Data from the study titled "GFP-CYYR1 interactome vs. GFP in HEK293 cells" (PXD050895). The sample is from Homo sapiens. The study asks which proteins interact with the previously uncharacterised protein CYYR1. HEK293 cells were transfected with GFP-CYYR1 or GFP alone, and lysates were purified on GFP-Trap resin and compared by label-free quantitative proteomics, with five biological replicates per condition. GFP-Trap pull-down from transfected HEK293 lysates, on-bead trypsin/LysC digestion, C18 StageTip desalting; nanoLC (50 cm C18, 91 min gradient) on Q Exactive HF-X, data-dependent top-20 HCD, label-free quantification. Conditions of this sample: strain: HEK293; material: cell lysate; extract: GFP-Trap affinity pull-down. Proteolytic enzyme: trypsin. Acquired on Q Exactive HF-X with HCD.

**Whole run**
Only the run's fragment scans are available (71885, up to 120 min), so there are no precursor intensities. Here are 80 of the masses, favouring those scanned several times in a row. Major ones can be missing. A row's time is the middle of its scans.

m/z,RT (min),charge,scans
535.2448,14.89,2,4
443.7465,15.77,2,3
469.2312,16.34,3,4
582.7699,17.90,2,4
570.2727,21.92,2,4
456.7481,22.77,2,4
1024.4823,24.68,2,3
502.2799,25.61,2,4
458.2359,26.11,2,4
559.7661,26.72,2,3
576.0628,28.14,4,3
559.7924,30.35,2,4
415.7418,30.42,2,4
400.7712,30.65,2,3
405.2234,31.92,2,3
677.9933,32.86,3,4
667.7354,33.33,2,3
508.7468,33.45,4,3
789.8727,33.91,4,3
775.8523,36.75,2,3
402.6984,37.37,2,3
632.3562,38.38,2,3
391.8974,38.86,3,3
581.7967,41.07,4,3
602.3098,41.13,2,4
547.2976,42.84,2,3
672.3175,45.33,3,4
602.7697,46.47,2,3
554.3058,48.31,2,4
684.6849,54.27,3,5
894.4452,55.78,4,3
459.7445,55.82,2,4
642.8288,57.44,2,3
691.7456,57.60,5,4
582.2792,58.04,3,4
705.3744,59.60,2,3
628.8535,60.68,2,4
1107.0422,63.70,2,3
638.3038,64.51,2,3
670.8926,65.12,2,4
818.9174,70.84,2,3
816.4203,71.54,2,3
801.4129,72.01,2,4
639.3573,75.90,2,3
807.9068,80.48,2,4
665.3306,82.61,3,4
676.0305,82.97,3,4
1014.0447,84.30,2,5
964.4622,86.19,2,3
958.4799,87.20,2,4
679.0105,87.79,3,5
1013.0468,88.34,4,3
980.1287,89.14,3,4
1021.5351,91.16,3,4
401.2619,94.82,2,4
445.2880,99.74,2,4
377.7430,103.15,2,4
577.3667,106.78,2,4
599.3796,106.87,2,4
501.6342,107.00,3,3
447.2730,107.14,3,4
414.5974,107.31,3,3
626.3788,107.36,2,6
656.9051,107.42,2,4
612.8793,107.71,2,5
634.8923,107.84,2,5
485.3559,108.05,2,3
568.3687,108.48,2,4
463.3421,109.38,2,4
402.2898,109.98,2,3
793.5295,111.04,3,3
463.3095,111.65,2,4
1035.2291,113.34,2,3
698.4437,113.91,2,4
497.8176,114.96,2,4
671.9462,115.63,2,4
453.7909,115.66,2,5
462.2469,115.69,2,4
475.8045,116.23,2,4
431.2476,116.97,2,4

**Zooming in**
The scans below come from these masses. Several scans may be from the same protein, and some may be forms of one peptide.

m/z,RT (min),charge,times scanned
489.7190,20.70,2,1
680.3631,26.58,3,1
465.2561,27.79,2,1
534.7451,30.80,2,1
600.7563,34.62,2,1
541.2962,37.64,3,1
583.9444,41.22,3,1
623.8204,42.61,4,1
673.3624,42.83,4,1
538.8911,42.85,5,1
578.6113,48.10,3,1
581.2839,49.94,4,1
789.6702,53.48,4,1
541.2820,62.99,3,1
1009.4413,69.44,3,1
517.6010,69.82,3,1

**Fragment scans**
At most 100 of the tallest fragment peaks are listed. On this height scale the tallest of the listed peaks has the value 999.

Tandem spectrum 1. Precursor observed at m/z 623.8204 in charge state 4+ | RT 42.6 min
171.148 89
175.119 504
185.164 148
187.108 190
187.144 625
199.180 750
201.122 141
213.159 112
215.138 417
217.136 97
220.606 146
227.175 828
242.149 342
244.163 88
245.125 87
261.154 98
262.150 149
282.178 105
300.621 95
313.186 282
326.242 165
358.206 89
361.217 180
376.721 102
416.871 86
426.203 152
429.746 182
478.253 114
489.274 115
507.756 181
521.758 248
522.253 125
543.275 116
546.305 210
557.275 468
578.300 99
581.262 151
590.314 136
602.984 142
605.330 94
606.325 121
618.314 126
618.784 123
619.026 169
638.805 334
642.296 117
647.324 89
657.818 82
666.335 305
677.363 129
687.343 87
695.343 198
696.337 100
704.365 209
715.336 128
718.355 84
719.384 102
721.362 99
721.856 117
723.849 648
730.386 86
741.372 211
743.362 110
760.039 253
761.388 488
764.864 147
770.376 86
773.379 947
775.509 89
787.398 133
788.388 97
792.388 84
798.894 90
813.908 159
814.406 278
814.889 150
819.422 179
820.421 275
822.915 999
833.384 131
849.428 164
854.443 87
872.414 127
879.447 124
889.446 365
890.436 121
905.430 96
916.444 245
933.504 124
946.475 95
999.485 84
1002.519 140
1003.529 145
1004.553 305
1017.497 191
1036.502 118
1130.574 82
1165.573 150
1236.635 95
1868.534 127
Candidates:
- LTPASSTHPNLHAYLQGNTQVSR | 0.99
Assigned peaks: y_1 = 175.119 | a_2 = 187.144 | b_2 = 215.138 | y_2-17 = 245.125 | y_2 = 262.150 | y_3 = 361.217 | y_4 = 489.274 | int. PASSTH = 581.262 | y_5 = 590.314 | y_12^2 = 687.343 | int. PNLHAY = 696.337 | y_6 = 704.365 | y_7-18 = 743.362 | y_21^3 = 760.039 | y_7 = 761.388 | b_22^3 = 773.379 | y_14-17^2 = 792.388 | y_15^2 = 849.428 | y_8-17 = 872.414 | y_8 = 889.446 | y_9 = 1002.519 | y_9 13C = 1003.529 | y_21-18^2 = 1130.574 | y_10 = 1165.573 | y_11 = 1236.635

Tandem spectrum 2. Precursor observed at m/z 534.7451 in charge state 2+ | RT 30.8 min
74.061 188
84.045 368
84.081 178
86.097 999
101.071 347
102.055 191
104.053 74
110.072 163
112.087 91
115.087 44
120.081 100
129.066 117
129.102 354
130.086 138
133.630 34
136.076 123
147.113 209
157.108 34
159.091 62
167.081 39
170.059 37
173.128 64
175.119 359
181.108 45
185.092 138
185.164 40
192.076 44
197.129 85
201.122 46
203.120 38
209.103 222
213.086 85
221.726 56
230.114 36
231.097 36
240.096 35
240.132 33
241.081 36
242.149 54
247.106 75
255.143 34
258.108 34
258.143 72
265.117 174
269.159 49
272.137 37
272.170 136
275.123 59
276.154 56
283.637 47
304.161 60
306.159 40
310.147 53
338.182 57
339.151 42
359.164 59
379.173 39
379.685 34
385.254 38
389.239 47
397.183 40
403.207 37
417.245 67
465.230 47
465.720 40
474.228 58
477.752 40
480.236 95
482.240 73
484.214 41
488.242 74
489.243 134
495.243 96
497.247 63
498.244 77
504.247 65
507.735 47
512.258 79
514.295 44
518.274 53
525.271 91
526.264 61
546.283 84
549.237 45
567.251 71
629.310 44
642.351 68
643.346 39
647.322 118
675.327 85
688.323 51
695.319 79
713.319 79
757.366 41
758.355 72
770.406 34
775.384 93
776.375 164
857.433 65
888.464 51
Candidates:
- EYTEEIER | 0.85
Assigned peaks: imm(T) = 74.061 | imm(E-18) = 84.045 | imm(L/I) = 86.097 | a_1 = 102.055 | imm(R-17) = 112.087 | imm(Y) = 136.076 | y_1-18 = 157.108 | y_1 = 175.119 | a_2 = 265.117 | y_2 = 304.161 | y_6-18^2 = 379.685 | y_3 = 417.245 | y_4 = 546.283 | y_5 = 675.327 | y_6 = 776.375

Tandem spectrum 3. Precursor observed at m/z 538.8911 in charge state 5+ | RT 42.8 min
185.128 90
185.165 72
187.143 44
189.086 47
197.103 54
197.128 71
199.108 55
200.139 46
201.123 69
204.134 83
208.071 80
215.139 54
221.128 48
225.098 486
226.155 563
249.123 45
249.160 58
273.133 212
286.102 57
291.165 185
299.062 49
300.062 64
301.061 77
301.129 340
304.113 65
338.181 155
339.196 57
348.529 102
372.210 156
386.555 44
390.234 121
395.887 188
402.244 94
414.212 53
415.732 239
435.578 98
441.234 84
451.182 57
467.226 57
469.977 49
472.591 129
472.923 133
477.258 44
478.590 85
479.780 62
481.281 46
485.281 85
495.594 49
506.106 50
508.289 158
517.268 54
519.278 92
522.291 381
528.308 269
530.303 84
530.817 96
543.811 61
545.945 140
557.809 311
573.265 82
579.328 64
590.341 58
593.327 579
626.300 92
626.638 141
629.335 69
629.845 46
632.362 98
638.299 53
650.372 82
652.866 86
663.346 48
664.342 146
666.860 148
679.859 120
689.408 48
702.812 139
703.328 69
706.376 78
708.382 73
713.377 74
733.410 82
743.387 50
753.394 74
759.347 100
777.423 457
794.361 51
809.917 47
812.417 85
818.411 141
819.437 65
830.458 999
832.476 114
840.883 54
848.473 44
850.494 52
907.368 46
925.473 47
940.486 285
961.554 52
Candidates:
- SHIEIIRGHAAFTSDPKPTIEVSGK | 0.99
Assigned peaks: int. TI-28 = 187.143 | int. TS = 189.086 | a_2 = 197.103 | int. TI-18 = 197.128 | int. PT = 199.108 | y_2 = 204.134 | int. TI = 215.139 | int. FT-28 = 221.128 | b_2 = 225.098 | int. PK = 226.155 | int. FT = 249.123 | int. TSD-18 = 286.102 | y_3 = 291.165 | int. TSD = 304.113 | b_3 = 338.181 | b_9^3 = 348.529 | b_10^3 = 372.210 | y_4 = 390.234 | b_11^3 = 395.887 | y_8^2 = 415.732 | int. PTIE = 441.234 | int. FTSD = 451.182 | b_4 = 467.226 | b_13^3 = 478.590 | y_9^2 = 479.780 | y_5 = 519.278 | b_9^2 = 522.291 | y_10^2 = 528.308 | b_15^3 = 545.945 | b_10^2 = 557.809 | b_11^2 = 593.327 | y_12^2 = 629.335 | y_6 = 632.362 | b_12^2 = 666.860 | y_13^2 = 679.859 | b_13-18^2 = 708.382 | y_7 = 733.410 | y_14^2 = 753.394 | b_15^2 = 818.411 | y_8 = 830.458 | b_7-17 = 832.476

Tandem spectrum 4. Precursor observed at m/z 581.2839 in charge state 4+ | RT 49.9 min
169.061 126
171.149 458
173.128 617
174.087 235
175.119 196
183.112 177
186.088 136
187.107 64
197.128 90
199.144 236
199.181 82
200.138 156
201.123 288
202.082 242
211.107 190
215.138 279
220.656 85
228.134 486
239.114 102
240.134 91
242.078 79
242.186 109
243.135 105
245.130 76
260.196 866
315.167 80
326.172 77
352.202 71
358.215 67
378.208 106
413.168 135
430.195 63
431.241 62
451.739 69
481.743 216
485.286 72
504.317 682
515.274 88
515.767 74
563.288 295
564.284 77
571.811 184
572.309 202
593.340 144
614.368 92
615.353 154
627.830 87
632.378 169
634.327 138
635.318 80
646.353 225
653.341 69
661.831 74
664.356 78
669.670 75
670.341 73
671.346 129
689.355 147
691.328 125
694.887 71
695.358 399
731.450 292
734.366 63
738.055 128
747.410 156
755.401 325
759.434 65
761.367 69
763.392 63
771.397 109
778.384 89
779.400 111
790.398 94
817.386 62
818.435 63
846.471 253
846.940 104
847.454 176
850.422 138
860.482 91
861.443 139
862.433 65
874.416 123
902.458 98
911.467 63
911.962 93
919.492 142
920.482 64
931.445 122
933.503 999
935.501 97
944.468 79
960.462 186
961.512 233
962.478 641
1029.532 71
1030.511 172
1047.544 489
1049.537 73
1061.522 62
Candidates:
- NSNGQELEKTLEESKEMDIK | 0.90
Assigned peaks: a_2 = 174.087 | b_2 = 202.082 | y_2-18 = 242.186 | y_2 = 260.196 | y_5 = 635.318 | y_11^2 = 661.831 | y_17^3 = 669.670 | y_6 = 763.392 | y_13^2 = 790.398 | y_14^2 = 846.940 | y_7 = 850.422 | y_15-18^2 = 902.458 | y_15^2 = 911.467 | y_15^2 13C = 911.962
Further peaks fit a co-eluting peptide: INSDVQPFIK (2+, m/z 580.82): b_2 = 228.134 | b_3 = 315.167 | b_4 = 430.195 | y_4 = 504.317 | y_5 = 632.378 | y_6 = 731.450 | y_7 = 846.471 | y_8 = 933.503 | y_9 = 1047.544

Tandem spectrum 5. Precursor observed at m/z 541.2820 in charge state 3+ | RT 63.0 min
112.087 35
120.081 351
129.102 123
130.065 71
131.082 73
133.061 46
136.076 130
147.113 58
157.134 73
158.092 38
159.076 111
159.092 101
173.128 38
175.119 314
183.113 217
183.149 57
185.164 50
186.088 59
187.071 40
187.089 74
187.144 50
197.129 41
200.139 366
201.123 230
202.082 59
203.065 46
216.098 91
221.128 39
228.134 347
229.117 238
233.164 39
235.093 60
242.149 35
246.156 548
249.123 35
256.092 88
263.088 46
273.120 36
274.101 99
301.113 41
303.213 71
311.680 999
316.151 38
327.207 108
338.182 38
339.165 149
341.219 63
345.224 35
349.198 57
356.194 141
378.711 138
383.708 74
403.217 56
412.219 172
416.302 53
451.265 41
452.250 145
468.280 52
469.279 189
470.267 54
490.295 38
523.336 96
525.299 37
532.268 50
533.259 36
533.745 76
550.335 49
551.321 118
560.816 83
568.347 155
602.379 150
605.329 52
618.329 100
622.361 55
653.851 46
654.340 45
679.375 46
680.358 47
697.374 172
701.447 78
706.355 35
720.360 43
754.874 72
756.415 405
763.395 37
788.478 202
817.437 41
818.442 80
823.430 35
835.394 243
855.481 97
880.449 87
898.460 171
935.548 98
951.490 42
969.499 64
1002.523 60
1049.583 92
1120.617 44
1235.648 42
Candidates:
- LDSADANFSVWIKR | 0.99
Assigned peaks: imm(R-17) = 112.087 | imm(F) = 120.081 | y_1-17 = 158.092 | imm(W) = 159.092 | y_1 = 175.119 | y_3-17^2 = 200.139 | a_2 = 201.123 | b_2 = 229.117 | int. DSA-18 = 256.092 | int. DSA = 274.101 | int. DAN = 301.113 | y_2 = 303.213 | b_3 = 316.151 | y_3 = 416.302 | y_7^2 = 468.280 | y_8^2 = 525.299 | y_9^2 = 560.816 | y_4 = 602.379 | y_10^2 = 618.329 | y_11^2 = 653.851 | y_12^2 = 697.374 | y_5 = 701.447 | y_13^2 = 754.874 | y_6 = 788.478 | y_7 = 935.548 | y_8 = 1049.583 | y_9 = 1120.617 | y_10 = 1235.648

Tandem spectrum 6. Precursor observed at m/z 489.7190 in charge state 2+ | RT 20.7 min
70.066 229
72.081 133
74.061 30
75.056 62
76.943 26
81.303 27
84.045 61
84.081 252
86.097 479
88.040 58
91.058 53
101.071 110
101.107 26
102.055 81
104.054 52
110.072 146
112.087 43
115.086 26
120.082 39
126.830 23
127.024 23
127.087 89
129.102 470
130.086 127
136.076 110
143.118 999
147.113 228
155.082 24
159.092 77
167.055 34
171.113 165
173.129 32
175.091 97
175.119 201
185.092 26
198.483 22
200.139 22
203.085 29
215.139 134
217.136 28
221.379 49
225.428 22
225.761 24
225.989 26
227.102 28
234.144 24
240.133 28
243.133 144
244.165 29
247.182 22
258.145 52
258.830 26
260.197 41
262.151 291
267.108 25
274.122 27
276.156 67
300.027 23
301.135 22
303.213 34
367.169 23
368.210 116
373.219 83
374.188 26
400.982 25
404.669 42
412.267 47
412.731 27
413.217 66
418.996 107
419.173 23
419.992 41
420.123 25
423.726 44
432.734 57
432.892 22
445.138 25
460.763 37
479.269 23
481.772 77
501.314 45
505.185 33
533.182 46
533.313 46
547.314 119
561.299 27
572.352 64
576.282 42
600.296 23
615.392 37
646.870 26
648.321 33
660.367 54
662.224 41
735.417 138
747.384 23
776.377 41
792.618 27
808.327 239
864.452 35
Candidates:
- GICEYHEK | 0.98
Assigned peaks: imm(E-18) = 84.045 | imm(K-17) = 84.081 | imm(L/I) = 86.097 | imm(K) = 101.107 | imm(E) = 102.055 | imm(H) = 110.072 | y_1-18 = 129.102 | y_1-17 = 130.086 | imm(Y) = 136.076 | a_2 = 143.118 | y_1 = 147.113 | b_2 = 171.113 | y_2-18 = 258.145 | b_3 = 274.122 | y_2 = 276.156 | y_6^2 = 404.669 | y_3 = 413.217 | int. CEYH = 533.182 | y_4 = 576.282 | y_6 = 808.327

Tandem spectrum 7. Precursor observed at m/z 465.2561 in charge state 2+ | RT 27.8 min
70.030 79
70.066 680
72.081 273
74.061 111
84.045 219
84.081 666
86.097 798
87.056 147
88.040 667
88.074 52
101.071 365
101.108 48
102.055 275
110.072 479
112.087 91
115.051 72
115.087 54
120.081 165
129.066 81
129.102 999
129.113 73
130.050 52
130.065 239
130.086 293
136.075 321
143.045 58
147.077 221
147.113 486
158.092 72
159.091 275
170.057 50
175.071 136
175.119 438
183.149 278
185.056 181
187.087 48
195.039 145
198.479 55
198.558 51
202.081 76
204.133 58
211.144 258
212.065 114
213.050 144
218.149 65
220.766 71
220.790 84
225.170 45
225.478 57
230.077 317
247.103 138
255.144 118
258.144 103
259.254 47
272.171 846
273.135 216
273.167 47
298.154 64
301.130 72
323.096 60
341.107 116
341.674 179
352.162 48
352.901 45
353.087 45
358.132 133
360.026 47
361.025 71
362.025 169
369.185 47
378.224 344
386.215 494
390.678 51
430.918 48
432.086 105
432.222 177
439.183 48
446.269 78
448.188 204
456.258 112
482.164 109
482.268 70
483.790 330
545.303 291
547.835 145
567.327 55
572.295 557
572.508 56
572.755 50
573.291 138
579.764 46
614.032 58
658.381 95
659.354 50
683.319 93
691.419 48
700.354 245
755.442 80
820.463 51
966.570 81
Candidates:
- SSPLLGGNGK | 0.99
Assigned peaks: imm(P) = 70.066 | imm(K-17) = 84.081 | imm(L/I) = 86.097 | imm(N) = 87.056 | imm(K) = 101.108 | y_1-18 = 129.102 | y_1-17 = 130.086 | a_2 = 147.077 | y_1 = 147.113 | b_2 = 175.071 | y_2 = 204.133 | y_8^2 = 378.224 | y_5 = 432.222 | precursor-18^2 = 456.258 | y_6 = 545.303 | y_7 = 658.381 | y_8 = 755.442

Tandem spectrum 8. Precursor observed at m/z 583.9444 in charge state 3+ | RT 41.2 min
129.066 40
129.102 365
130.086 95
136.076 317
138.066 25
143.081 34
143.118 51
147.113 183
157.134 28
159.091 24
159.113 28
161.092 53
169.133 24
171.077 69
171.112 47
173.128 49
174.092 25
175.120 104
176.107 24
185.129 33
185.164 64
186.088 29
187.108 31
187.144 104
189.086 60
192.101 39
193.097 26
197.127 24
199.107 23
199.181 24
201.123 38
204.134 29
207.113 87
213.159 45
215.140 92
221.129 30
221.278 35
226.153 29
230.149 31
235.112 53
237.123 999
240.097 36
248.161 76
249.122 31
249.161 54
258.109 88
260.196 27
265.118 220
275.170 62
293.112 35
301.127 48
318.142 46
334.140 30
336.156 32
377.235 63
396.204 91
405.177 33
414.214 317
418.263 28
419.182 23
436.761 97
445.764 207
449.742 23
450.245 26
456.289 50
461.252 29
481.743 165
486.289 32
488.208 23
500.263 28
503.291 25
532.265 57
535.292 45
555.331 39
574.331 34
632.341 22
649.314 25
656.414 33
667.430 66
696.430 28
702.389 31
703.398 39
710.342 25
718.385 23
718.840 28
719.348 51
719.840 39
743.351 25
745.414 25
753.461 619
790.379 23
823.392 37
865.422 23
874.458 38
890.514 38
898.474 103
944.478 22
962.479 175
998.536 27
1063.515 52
Candidates:
- TYSTSFTPM[Oxidation]YHAVTK | 0.99
Assigned peaks: y_1-18 = 129.102 | y_1-17 = 130.086 | imm(Y) = 136.076 | y_1 = 147.113 | y_4-17^2 = 201.123 | y_2-18 = 230.149 | a_2 = 237.123 | y_2 = 248.161 | b_2 = 265.118 | int. TSF-18 = 318.142 | b_3-18 = 334.140 | int. TSF = 336.156 | y_4 = 418.263 | y_8-64^2 = 449.742 | y_8-64^2 13C = 450.245 | y_8^2 = 481.743 | y_9-64^2 = 500.263 | y_9^2 = 532.265 | y_5 = 555.331 | y_11^2 = 649.314 | y_6 = 718.385 | y_13^2 = 743.351 | y_7 = 865.422 | y_8-64 = 898.474 | y_8-18 = 944.478 | y_8 = 962.479 | y_9 = 1063.515

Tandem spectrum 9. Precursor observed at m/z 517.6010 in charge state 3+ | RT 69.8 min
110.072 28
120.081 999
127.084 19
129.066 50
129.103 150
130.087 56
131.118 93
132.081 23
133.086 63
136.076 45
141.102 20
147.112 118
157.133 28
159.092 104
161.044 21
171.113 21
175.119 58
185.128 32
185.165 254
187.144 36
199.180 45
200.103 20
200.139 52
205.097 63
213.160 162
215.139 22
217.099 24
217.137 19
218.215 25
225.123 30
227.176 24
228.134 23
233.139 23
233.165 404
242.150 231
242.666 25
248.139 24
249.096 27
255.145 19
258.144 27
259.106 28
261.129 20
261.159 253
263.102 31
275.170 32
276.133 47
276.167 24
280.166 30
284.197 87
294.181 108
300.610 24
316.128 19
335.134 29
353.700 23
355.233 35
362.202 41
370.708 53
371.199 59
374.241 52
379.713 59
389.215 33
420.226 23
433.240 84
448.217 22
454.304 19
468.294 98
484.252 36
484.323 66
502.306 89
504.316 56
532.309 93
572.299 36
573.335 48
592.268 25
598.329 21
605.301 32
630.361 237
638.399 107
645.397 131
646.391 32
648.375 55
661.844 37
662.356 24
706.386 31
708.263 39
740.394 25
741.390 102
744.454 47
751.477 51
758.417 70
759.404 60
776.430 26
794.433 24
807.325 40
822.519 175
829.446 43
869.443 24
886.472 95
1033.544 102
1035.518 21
Candidates:
- FDMAENVVIVASQK | 0.99
Assigned peaks: imm(F) = 120.081 | y_1-18 = 129.103 | y_1-17 = 130.087 | y_1 = 147.112 | y_2-17 = 258.144 | b_2 = 263.102 | y_2 = 275.170 | int. IVA = 284.197 | y_3 = 362.202 | y_4 = 433.240 | y_5 = 532.309 | y_6 = 645.397 | b_6 = 708.263 | y_7 = 744.454 | b_7 = 807.325

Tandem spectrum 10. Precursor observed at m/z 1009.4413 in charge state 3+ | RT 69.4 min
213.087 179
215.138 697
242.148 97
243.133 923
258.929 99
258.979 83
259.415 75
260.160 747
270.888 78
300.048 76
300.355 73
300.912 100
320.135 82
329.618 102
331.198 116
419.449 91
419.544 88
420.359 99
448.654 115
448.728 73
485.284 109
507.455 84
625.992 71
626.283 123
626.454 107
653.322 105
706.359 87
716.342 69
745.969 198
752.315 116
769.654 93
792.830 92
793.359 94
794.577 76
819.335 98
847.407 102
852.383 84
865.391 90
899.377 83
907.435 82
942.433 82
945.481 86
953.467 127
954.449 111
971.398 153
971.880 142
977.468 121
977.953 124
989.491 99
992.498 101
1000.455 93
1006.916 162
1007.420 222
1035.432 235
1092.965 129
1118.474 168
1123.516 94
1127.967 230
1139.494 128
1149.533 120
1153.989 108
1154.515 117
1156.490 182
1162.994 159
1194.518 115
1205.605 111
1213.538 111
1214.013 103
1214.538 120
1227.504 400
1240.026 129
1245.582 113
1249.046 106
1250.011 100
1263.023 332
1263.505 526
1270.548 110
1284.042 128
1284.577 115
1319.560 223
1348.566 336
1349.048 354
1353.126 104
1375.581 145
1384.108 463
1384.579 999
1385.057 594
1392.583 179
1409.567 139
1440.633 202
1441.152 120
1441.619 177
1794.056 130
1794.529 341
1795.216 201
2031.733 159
Candidates:
- IEPDMMGVEHGFETASHEGEAGPSAEALQ | 0.90
Assigned peaks: a_2 = 215.138 | y_2-18 = 242.148 | b_2 = 243.133 | y_2 = 260.160 | y_3 = 331.198 | y_10-18 = 954.449 | y_22-17^2 = 1118.474 | b_21^2 = 1127.967 | b_10 = 1139.494 | b_22^2 = 1156.490 | b_25^2 = 1284.042 | b_26^2 = 1348.566 | b_27^2 = 1384.108 | y_27^2 = 1392.583 | b_28^2 = 1440.633

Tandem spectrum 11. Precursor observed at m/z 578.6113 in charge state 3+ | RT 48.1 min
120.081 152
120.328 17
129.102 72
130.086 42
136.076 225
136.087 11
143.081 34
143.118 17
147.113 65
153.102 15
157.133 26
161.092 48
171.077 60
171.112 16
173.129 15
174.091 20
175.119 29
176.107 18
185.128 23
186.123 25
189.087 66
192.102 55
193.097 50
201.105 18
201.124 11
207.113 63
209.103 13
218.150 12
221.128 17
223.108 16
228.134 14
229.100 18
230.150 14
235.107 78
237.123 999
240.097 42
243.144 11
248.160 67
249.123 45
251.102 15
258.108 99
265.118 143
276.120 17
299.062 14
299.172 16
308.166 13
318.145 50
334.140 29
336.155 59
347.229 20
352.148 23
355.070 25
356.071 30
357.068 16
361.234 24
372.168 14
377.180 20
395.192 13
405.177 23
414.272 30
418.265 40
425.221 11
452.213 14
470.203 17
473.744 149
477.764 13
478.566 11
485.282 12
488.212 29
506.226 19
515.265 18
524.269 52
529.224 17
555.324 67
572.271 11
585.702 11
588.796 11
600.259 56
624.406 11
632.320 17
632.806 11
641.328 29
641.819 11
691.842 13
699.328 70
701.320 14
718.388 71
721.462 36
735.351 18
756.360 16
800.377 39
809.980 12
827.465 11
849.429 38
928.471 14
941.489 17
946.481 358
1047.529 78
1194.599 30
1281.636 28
Against scan 8, this peptide measures about 16.00 Da lighter. The peaks in common include scan 8's b_2, y_1, y_2, y_4, y_5 and y_6. Shifted by that mass, divided by the ion's charge: scan 8's y_7 to 849.429, y_8 to 946.481, y_8^2 to 473.744, y_9 to 1047.529, y_9^2 to 524.269.
Candidates:
- TYSTSFTPMYHAVTK | 0.99
Assigned peaks: imm(F) = 120.081 | y_1-18 = 129.102 | y_1-17 = 130.086 | imm(Y) = 136.076 | int. AV-28 = 143.118 | y_1 = 147.113 | int. ST-28 = 161.092 | int. ST-18 = 171.077 | int. AV = 171.112 | int. ST = 189.087 | int. PM-28 = 201.105 | y_4-17^2 = 201.124 | int. SF-28 = 207.113 | int. HA = 209.103 | int. FT-28 = 221.128 | int. YS-28 = 223.108 | int. PM = 229.100 | y_2-18 = 230.150 | int. SF = 235.107 | a_2 = 237.123 | y_2 = 248.160 | int. FT = 249.123 | int. YS = 251.102 | int. STS-18 = 258.108 | b_2 = 265.118 | int. STS = 276.120 | int. TSF-18 = 318.145 | b_3-18 = 334.140 | int. TSF = 336.155 | y_3 = 347.229 | b_3 = 352.148 | int. YHA = 372.168 | y_4 = 418.265 | y_7^2 = 425.221 | y_8^2 = 473.744 | y_9-18^2 = 515.265 | y_9^2 = 524.269 | int. PMYH = 529.224 | y_5 = 555.324 | y_10-18^2 = 588.796 | int. PMYHA = 600.259 | y_11-18^2 = 632.320 | y_11-17^2 = 632.806 | y_12^2 = 691.842 | int. PMYHAV = 699.328 | y_6 = 718.388 | y_13^2 = 735.351 | y_7 = 849.429 | y_8-18 = 928.471 | y_8 = 946.481 | y_9 = 1047.529 | y_10 = 1194.599 | y_11 = 1281.636

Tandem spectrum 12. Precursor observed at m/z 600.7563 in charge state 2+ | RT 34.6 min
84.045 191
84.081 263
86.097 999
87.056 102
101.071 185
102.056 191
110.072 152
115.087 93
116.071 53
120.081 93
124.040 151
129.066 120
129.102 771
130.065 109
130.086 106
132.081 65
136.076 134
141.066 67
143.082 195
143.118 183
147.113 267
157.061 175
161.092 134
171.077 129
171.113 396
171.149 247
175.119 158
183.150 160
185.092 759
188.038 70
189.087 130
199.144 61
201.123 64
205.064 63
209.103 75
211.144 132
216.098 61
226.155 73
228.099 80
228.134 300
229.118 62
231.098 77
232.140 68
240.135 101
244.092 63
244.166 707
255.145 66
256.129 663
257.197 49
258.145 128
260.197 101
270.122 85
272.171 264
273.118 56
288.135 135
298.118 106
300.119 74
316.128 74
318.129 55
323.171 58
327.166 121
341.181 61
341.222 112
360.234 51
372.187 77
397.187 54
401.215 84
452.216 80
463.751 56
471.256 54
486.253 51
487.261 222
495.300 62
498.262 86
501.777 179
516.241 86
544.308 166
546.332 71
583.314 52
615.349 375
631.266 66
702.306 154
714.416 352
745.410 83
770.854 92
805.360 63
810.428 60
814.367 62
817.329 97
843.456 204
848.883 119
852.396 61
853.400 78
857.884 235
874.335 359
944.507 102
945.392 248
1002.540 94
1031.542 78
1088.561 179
Candidates:
- [Acetyl]-AAAAGDADDEPR | 0.90
Assigned peaks: imm(E-18) = 84.045 | imm(E) = 102.056 | y_1 = 175.119 | b_2 = 185.092 | a_3 = 228.134 | y_2-17 = 255.145 | b_3 = 256.129 | y_2 = 272.171 | b_4 = 327.166 | y_3 = 401.215 | y_4 = 516.241 | y_5 = 631.266 | y_6 = 702.306 | y_7 = 817.329 | y_9 = 945.392

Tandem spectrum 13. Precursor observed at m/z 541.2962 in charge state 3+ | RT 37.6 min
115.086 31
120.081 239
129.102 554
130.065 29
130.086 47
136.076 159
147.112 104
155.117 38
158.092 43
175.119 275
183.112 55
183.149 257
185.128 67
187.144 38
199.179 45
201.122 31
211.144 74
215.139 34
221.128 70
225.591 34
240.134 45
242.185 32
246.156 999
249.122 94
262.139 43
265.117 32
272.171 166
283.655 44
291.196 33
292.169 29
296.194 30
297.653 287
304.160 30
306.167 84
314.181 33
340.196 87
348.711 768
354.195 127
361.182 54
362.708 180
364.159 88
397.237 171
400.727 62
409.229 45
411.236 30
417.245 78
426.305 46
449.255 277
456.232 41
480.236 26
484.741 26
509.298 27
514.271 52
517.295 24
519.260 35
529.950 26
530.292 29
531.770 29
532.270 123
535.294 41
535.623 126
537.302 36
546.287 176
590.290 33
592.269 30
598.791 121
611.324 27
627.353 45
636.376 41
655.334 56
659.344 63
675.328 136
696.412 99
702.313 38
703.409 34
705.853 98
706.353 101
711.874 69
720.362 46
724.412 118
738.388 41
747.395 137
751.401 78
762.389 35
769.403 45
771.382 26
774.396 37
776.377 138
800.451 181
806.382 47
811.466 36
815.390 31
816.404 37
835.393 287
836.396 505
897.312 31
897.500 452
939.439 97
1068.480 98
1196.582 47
Relative to scan 2, this peptide measures about 553.39 Da heavier. Shared peaks include scan 2's y_1, y_2, y_3, y_4, y_5 and y_6.
Candidates:
- KALIKEYTEEIER | 0.99
Assigned peaks: imm(Y) = 136.076 | y_1-17 = 158.092 | y_1 = 175.119 | b_2-17 = 183.112 | b_3-17 = 296.194 | y_2 = 304.160 | y_3 = 417.245 | b_4 = 426.305 | b_9-17^2 = 530.292 | precursor-18^3 = 535.294 | precursor-17^3 = 535.623 | y_4 = 546.287 | y_9^2 = 598.791 | y_10^2 = 655.334 | y_5 = 675.328 | y_11^2 = 711.874 | y_12-18^2 = 738.388 | y_12^2 = 747.395 | y_6 = 776.377 | y_7 = 939.439 | y_8 = 1068.480 | y_9 = 1196.582
Further peaks fit a co-eluting peptide: DRKNPLPPSVGVVDK (3+, m/z 540.97): y_1 = 147.112 | y_2 = 262.139 | b_4 = 514.271 | y_5 = 517.295 | b_5 = 611.324 | b_6 = 724.412 | y_8 = 800.451 | y_9 = 897.500

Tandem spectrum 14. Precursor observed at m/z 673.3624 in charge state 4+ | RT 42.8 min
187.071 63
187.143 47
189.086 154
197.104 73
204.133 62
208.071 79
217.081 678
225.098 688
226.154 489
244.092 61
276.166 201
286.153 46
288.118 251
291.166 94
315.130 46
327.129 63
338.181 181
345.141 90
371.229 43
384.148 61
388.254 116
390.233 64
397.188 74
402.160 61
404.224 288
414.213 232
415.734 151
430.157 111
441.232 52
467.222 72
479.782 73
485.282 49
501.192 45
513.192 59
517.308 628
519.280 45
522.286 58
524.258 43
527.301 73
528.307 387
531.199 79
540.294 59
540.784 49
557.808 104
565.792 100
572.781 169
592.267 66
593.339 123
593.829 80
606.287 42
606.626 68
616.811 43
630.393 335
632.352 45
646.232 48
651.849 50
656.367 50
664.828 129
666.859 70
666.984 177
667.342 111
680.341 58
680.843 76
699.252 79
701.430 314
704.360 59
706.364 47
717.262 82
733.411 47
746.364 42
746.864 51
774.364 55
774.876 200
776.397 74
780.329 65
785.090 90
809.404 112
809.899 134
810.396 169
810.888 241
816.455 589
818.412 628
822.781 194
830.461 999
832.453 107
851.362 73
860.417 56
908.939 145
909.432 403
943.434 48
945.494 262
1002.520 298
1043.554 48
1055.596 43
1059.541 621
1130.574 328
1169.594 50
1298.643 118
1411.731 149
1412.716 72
Same neutral mass as scan 3, at another charge and at about the same time. The peaks in common include that scan's y_4, y_5, y_6, y_7, y_8, y_8^2, y_9^2 and y_10^2.
Candidates:
- SHIEIIRGHAAFTSDPKPTIEVSGK | 0.99
Assigned peaks: a_2 = 197.104 | y_2 = 204.133 | b_2 = 225.098 | y_3 = 291.166 | b_3 = 338.181 | y_4 = 390.233 | y_8^2 = 415.734 | int. PTIE = 441.232 | b_4 = 467.222 | y_9^2 = 479.782 | y_5 = 519.280 | b_9^2 = 522.286 | y_10^2 = 528.307 | b_10^2 = 557.808 | y_6 = 632.352 | b_12^2 = 666.859 | y_7 = 733.411 | y_22^3 = 785.090 | b_15-18^2 = 809.404 | b_15-17^2 = 809.899 | b_15-17^2 13C = 810.396 | b_15^2 = 818.412 | y_23^3 = 822.781 | y_8 = 830.461 | y_10 = 1055.596
Further peaks fit a co-eluting peptide: TDAGGEDAILQTR (2+, m/z 673.83): b_2 = 217.081 | y_2 = 276.166 | b_3 = 288.118 | b_4 = 345.141 | b_5 = 402.160 | y_3 = 404.224 | y_4 = 517.308 | b_6 = 531.199 | y_5 = 630.393 | b_7 = 646.232 | y_6 = 701.430 | b_8 = 717.262 | y_7 = 816.455 | b_10 = 943.434 | y_8 = 945.494 | y_9 = 1002.520 | y_10 = 1059.541 | y_11 = 1130.574

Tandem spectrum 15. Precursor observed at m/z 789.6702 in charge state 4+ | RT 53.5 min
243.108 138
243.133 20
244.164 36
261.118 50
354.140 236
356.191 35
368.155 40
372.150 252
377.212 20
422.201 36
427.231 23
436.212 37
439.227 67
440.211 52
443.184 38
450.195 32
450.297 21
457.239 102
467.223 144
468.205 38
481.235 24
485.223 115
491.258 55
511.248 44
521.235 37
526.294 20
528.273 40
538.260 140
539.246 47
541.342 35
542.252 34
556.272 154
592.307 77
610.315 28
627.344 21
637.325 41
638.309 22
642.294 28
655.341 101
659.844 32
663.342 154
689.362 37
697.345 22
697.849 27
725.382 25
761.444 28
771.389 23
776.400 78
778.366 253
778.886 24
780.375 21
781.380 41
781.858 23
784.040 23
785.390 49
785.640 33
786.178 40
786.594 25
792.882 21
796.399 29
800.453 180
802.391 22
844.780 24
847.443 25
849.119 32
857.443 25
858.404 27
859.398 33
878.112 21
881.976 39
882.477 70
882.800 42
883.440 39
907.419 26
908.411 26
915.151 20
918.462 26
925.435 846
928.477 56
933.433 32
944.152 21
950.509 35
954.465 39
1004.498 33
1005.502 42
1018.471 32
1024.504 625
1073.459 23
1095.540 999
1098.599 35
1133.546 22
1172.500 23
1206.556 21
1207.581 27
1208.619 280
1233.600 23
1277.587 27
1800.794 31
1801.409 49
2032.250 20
Candidates:
- [Gln->pyro-Glu]-QLTANTGHTIHVHYPGNRQPNPPLILQR | 0.55
Assigned peaks: b_5 = 511.248 | b_13^2 = 697.345 | b_13^2 13C = 697.849 | b_14^2 = 778.886 | y_14^2 = 800.453 | y_15^2 = 881.976 | y_23^3 = 882.477 | b_9 = 907.419 | y_25^3 = 944.152 | y_16^2 = 950.509
Further peaks fit a co-eluting peptide: EGGQIAVFDATNTTR (2+, m/z 790.39): b_4 = 372.150 | y_3 = 377.212 | b_6 = 556.272 | y_7 = 778.366 | y_8 = 925.435 | y_9 = 1024.504 | y_10 = 1095.540 | y_11 = 1208.619

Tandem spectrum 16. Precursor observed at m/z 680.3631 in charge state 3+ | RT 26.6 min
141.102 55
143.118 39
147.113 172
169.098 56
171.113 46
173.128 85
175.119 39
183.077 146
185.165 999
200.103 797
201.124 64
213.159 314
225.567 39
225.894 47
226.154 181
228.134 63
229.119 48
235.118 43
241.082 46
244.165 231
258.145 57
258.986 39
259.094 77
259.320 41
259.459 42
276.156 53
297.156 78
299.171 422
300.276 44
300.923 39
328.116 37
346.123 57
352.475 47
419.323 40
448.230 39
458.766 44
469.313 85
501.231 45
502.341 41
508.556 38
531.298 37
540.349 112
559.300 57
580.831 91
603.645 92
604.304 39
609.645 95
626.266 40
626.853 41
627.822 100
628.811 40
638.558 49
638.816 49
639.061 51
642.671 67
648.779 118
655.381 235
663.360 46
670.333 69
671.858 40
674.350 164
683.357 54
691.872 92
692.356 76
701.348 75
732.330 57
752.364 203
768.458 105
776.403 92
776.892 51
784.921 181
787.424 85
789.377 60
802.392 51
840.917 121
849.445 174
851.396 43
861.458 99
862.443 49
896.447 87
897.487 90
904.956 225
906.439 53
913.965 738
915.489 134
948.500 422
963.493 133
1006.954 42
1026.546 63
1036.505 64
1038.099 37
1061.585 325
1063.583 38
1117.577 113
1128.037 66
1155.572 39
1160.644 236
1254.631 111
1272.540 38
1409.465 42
Candidates:
- LVEESVKHSDKLNGNLEK | 0.99
Assigned peaks: y_1 = 147.113 | a_2 = 185.165 | b_2 = 213.159 | y_2-18 = 258.145 | y_2 = 276.156 | int. EES-18 = 328.116 | int. EES = 346.123 | y_10^2 = 559.300 | y_16^3 = 609.645 | y_11^2 = 627.822 | y_17^3 = 642.671 | y_6 = 674.350 | y_12-17^2 = 683.357 | y_12^2 = 691.872 | y_14-17^2 = 776.403 | y_14^2 = 784.921 | y_7 = 787.424 | y_15-17^2 = 840.917 | y_15^2 = 849.445 | y_16-18^2 = 904.956 | y_16^2 = 913.965 | y_17^2 = 963.493 | y_10 = 1117.577 | y_11 = 1254.631
Further peaks fit a co-eluting peptide: VTKNEEPSEEEIDAPKPK (3+, m/z 680.68): b_2 = 201.124 | y_2 = 244.165 | y_4 = 469.313 | y_5 = 540.349 | y_6 = 655.381 | b_6 = 701.348 | y_7 = 768.458 | y_9 = 1026.546

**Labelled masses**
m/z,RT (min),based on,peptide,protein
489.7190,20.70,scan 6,GICEYHEK,SUGT1
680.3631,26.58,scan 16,LVEESVKHSDKLNGNLEK,KIF11
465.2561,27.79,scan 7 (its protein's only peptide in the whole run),SSPLLGGNGK,"KRT23 (or a close relative), a contaminant (rests on one peptide)"
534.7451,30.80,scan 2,EYTEEIER,KIF11
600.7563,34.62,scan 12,[Acetyl]-AAAAGDADDEPR,ANKRD54
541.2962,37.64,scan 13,KALIKEYTEEIER,KIF11
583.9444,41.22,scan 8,TYSTSFTPM[Oxidation]YHAVTK,GSR
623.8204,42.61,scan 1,LTPASSTHPNLHAYLQGNTQVSR,PRUNE1
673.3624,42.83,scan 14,SHIEIIRGHAAFTSDPKPTIEVSGK,GSR
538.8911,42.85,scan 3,SHIEIIRGHAAFTSDPKPTIEVSGK,GSR
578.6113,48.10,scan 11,TYSTSFTPMYHAVTK,GSR
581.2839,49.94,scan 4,NSNGQELEKTLEESKEMDIK,HUWE1
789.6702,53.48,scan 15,[Gln->pyro-Glu]-QLTANTGHTIHVHYPGNRQPNPPLILQR (uncertain),"HUWE1, if the peptide is right"
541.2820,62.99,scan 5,LDSADANFSVWIKR,a variant or close relative of SUGT1
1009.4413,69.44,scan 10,IEPDMMGVEHGFETASHEGEAGPSAEALQ,NACC1
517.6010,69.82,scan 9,FDMAENVVIVASQK,HUWE1

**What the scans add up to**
- Scans 2, 13 and 16: 3 peptides of Kinesin-like protein KIF11 (KIF11, P52732). These scans cover residues 372-384 and 793-810 of its 1056 residues.
- Scans 3, 8, 11 and 14: 2 peptides of Glutathione reductase, mitochondrial (GSR, P00390). These scans cover residues 165-189 and 442-456 of its 522 residues.
- Scans 4 and 9: 2 peptides of E3 ubiquitin-protein ligase HUWE1 (HUWE1, Q7Z6Z7). These scans cover residues 1694-1713 and 3684-3697 of its 4374 residues. Scan 15 may belong here too.
- Scans 5 and 6: 2 peptides of Protein SGT1 homolog (SUGT1, Q9Y2Z0) or of its close relatives.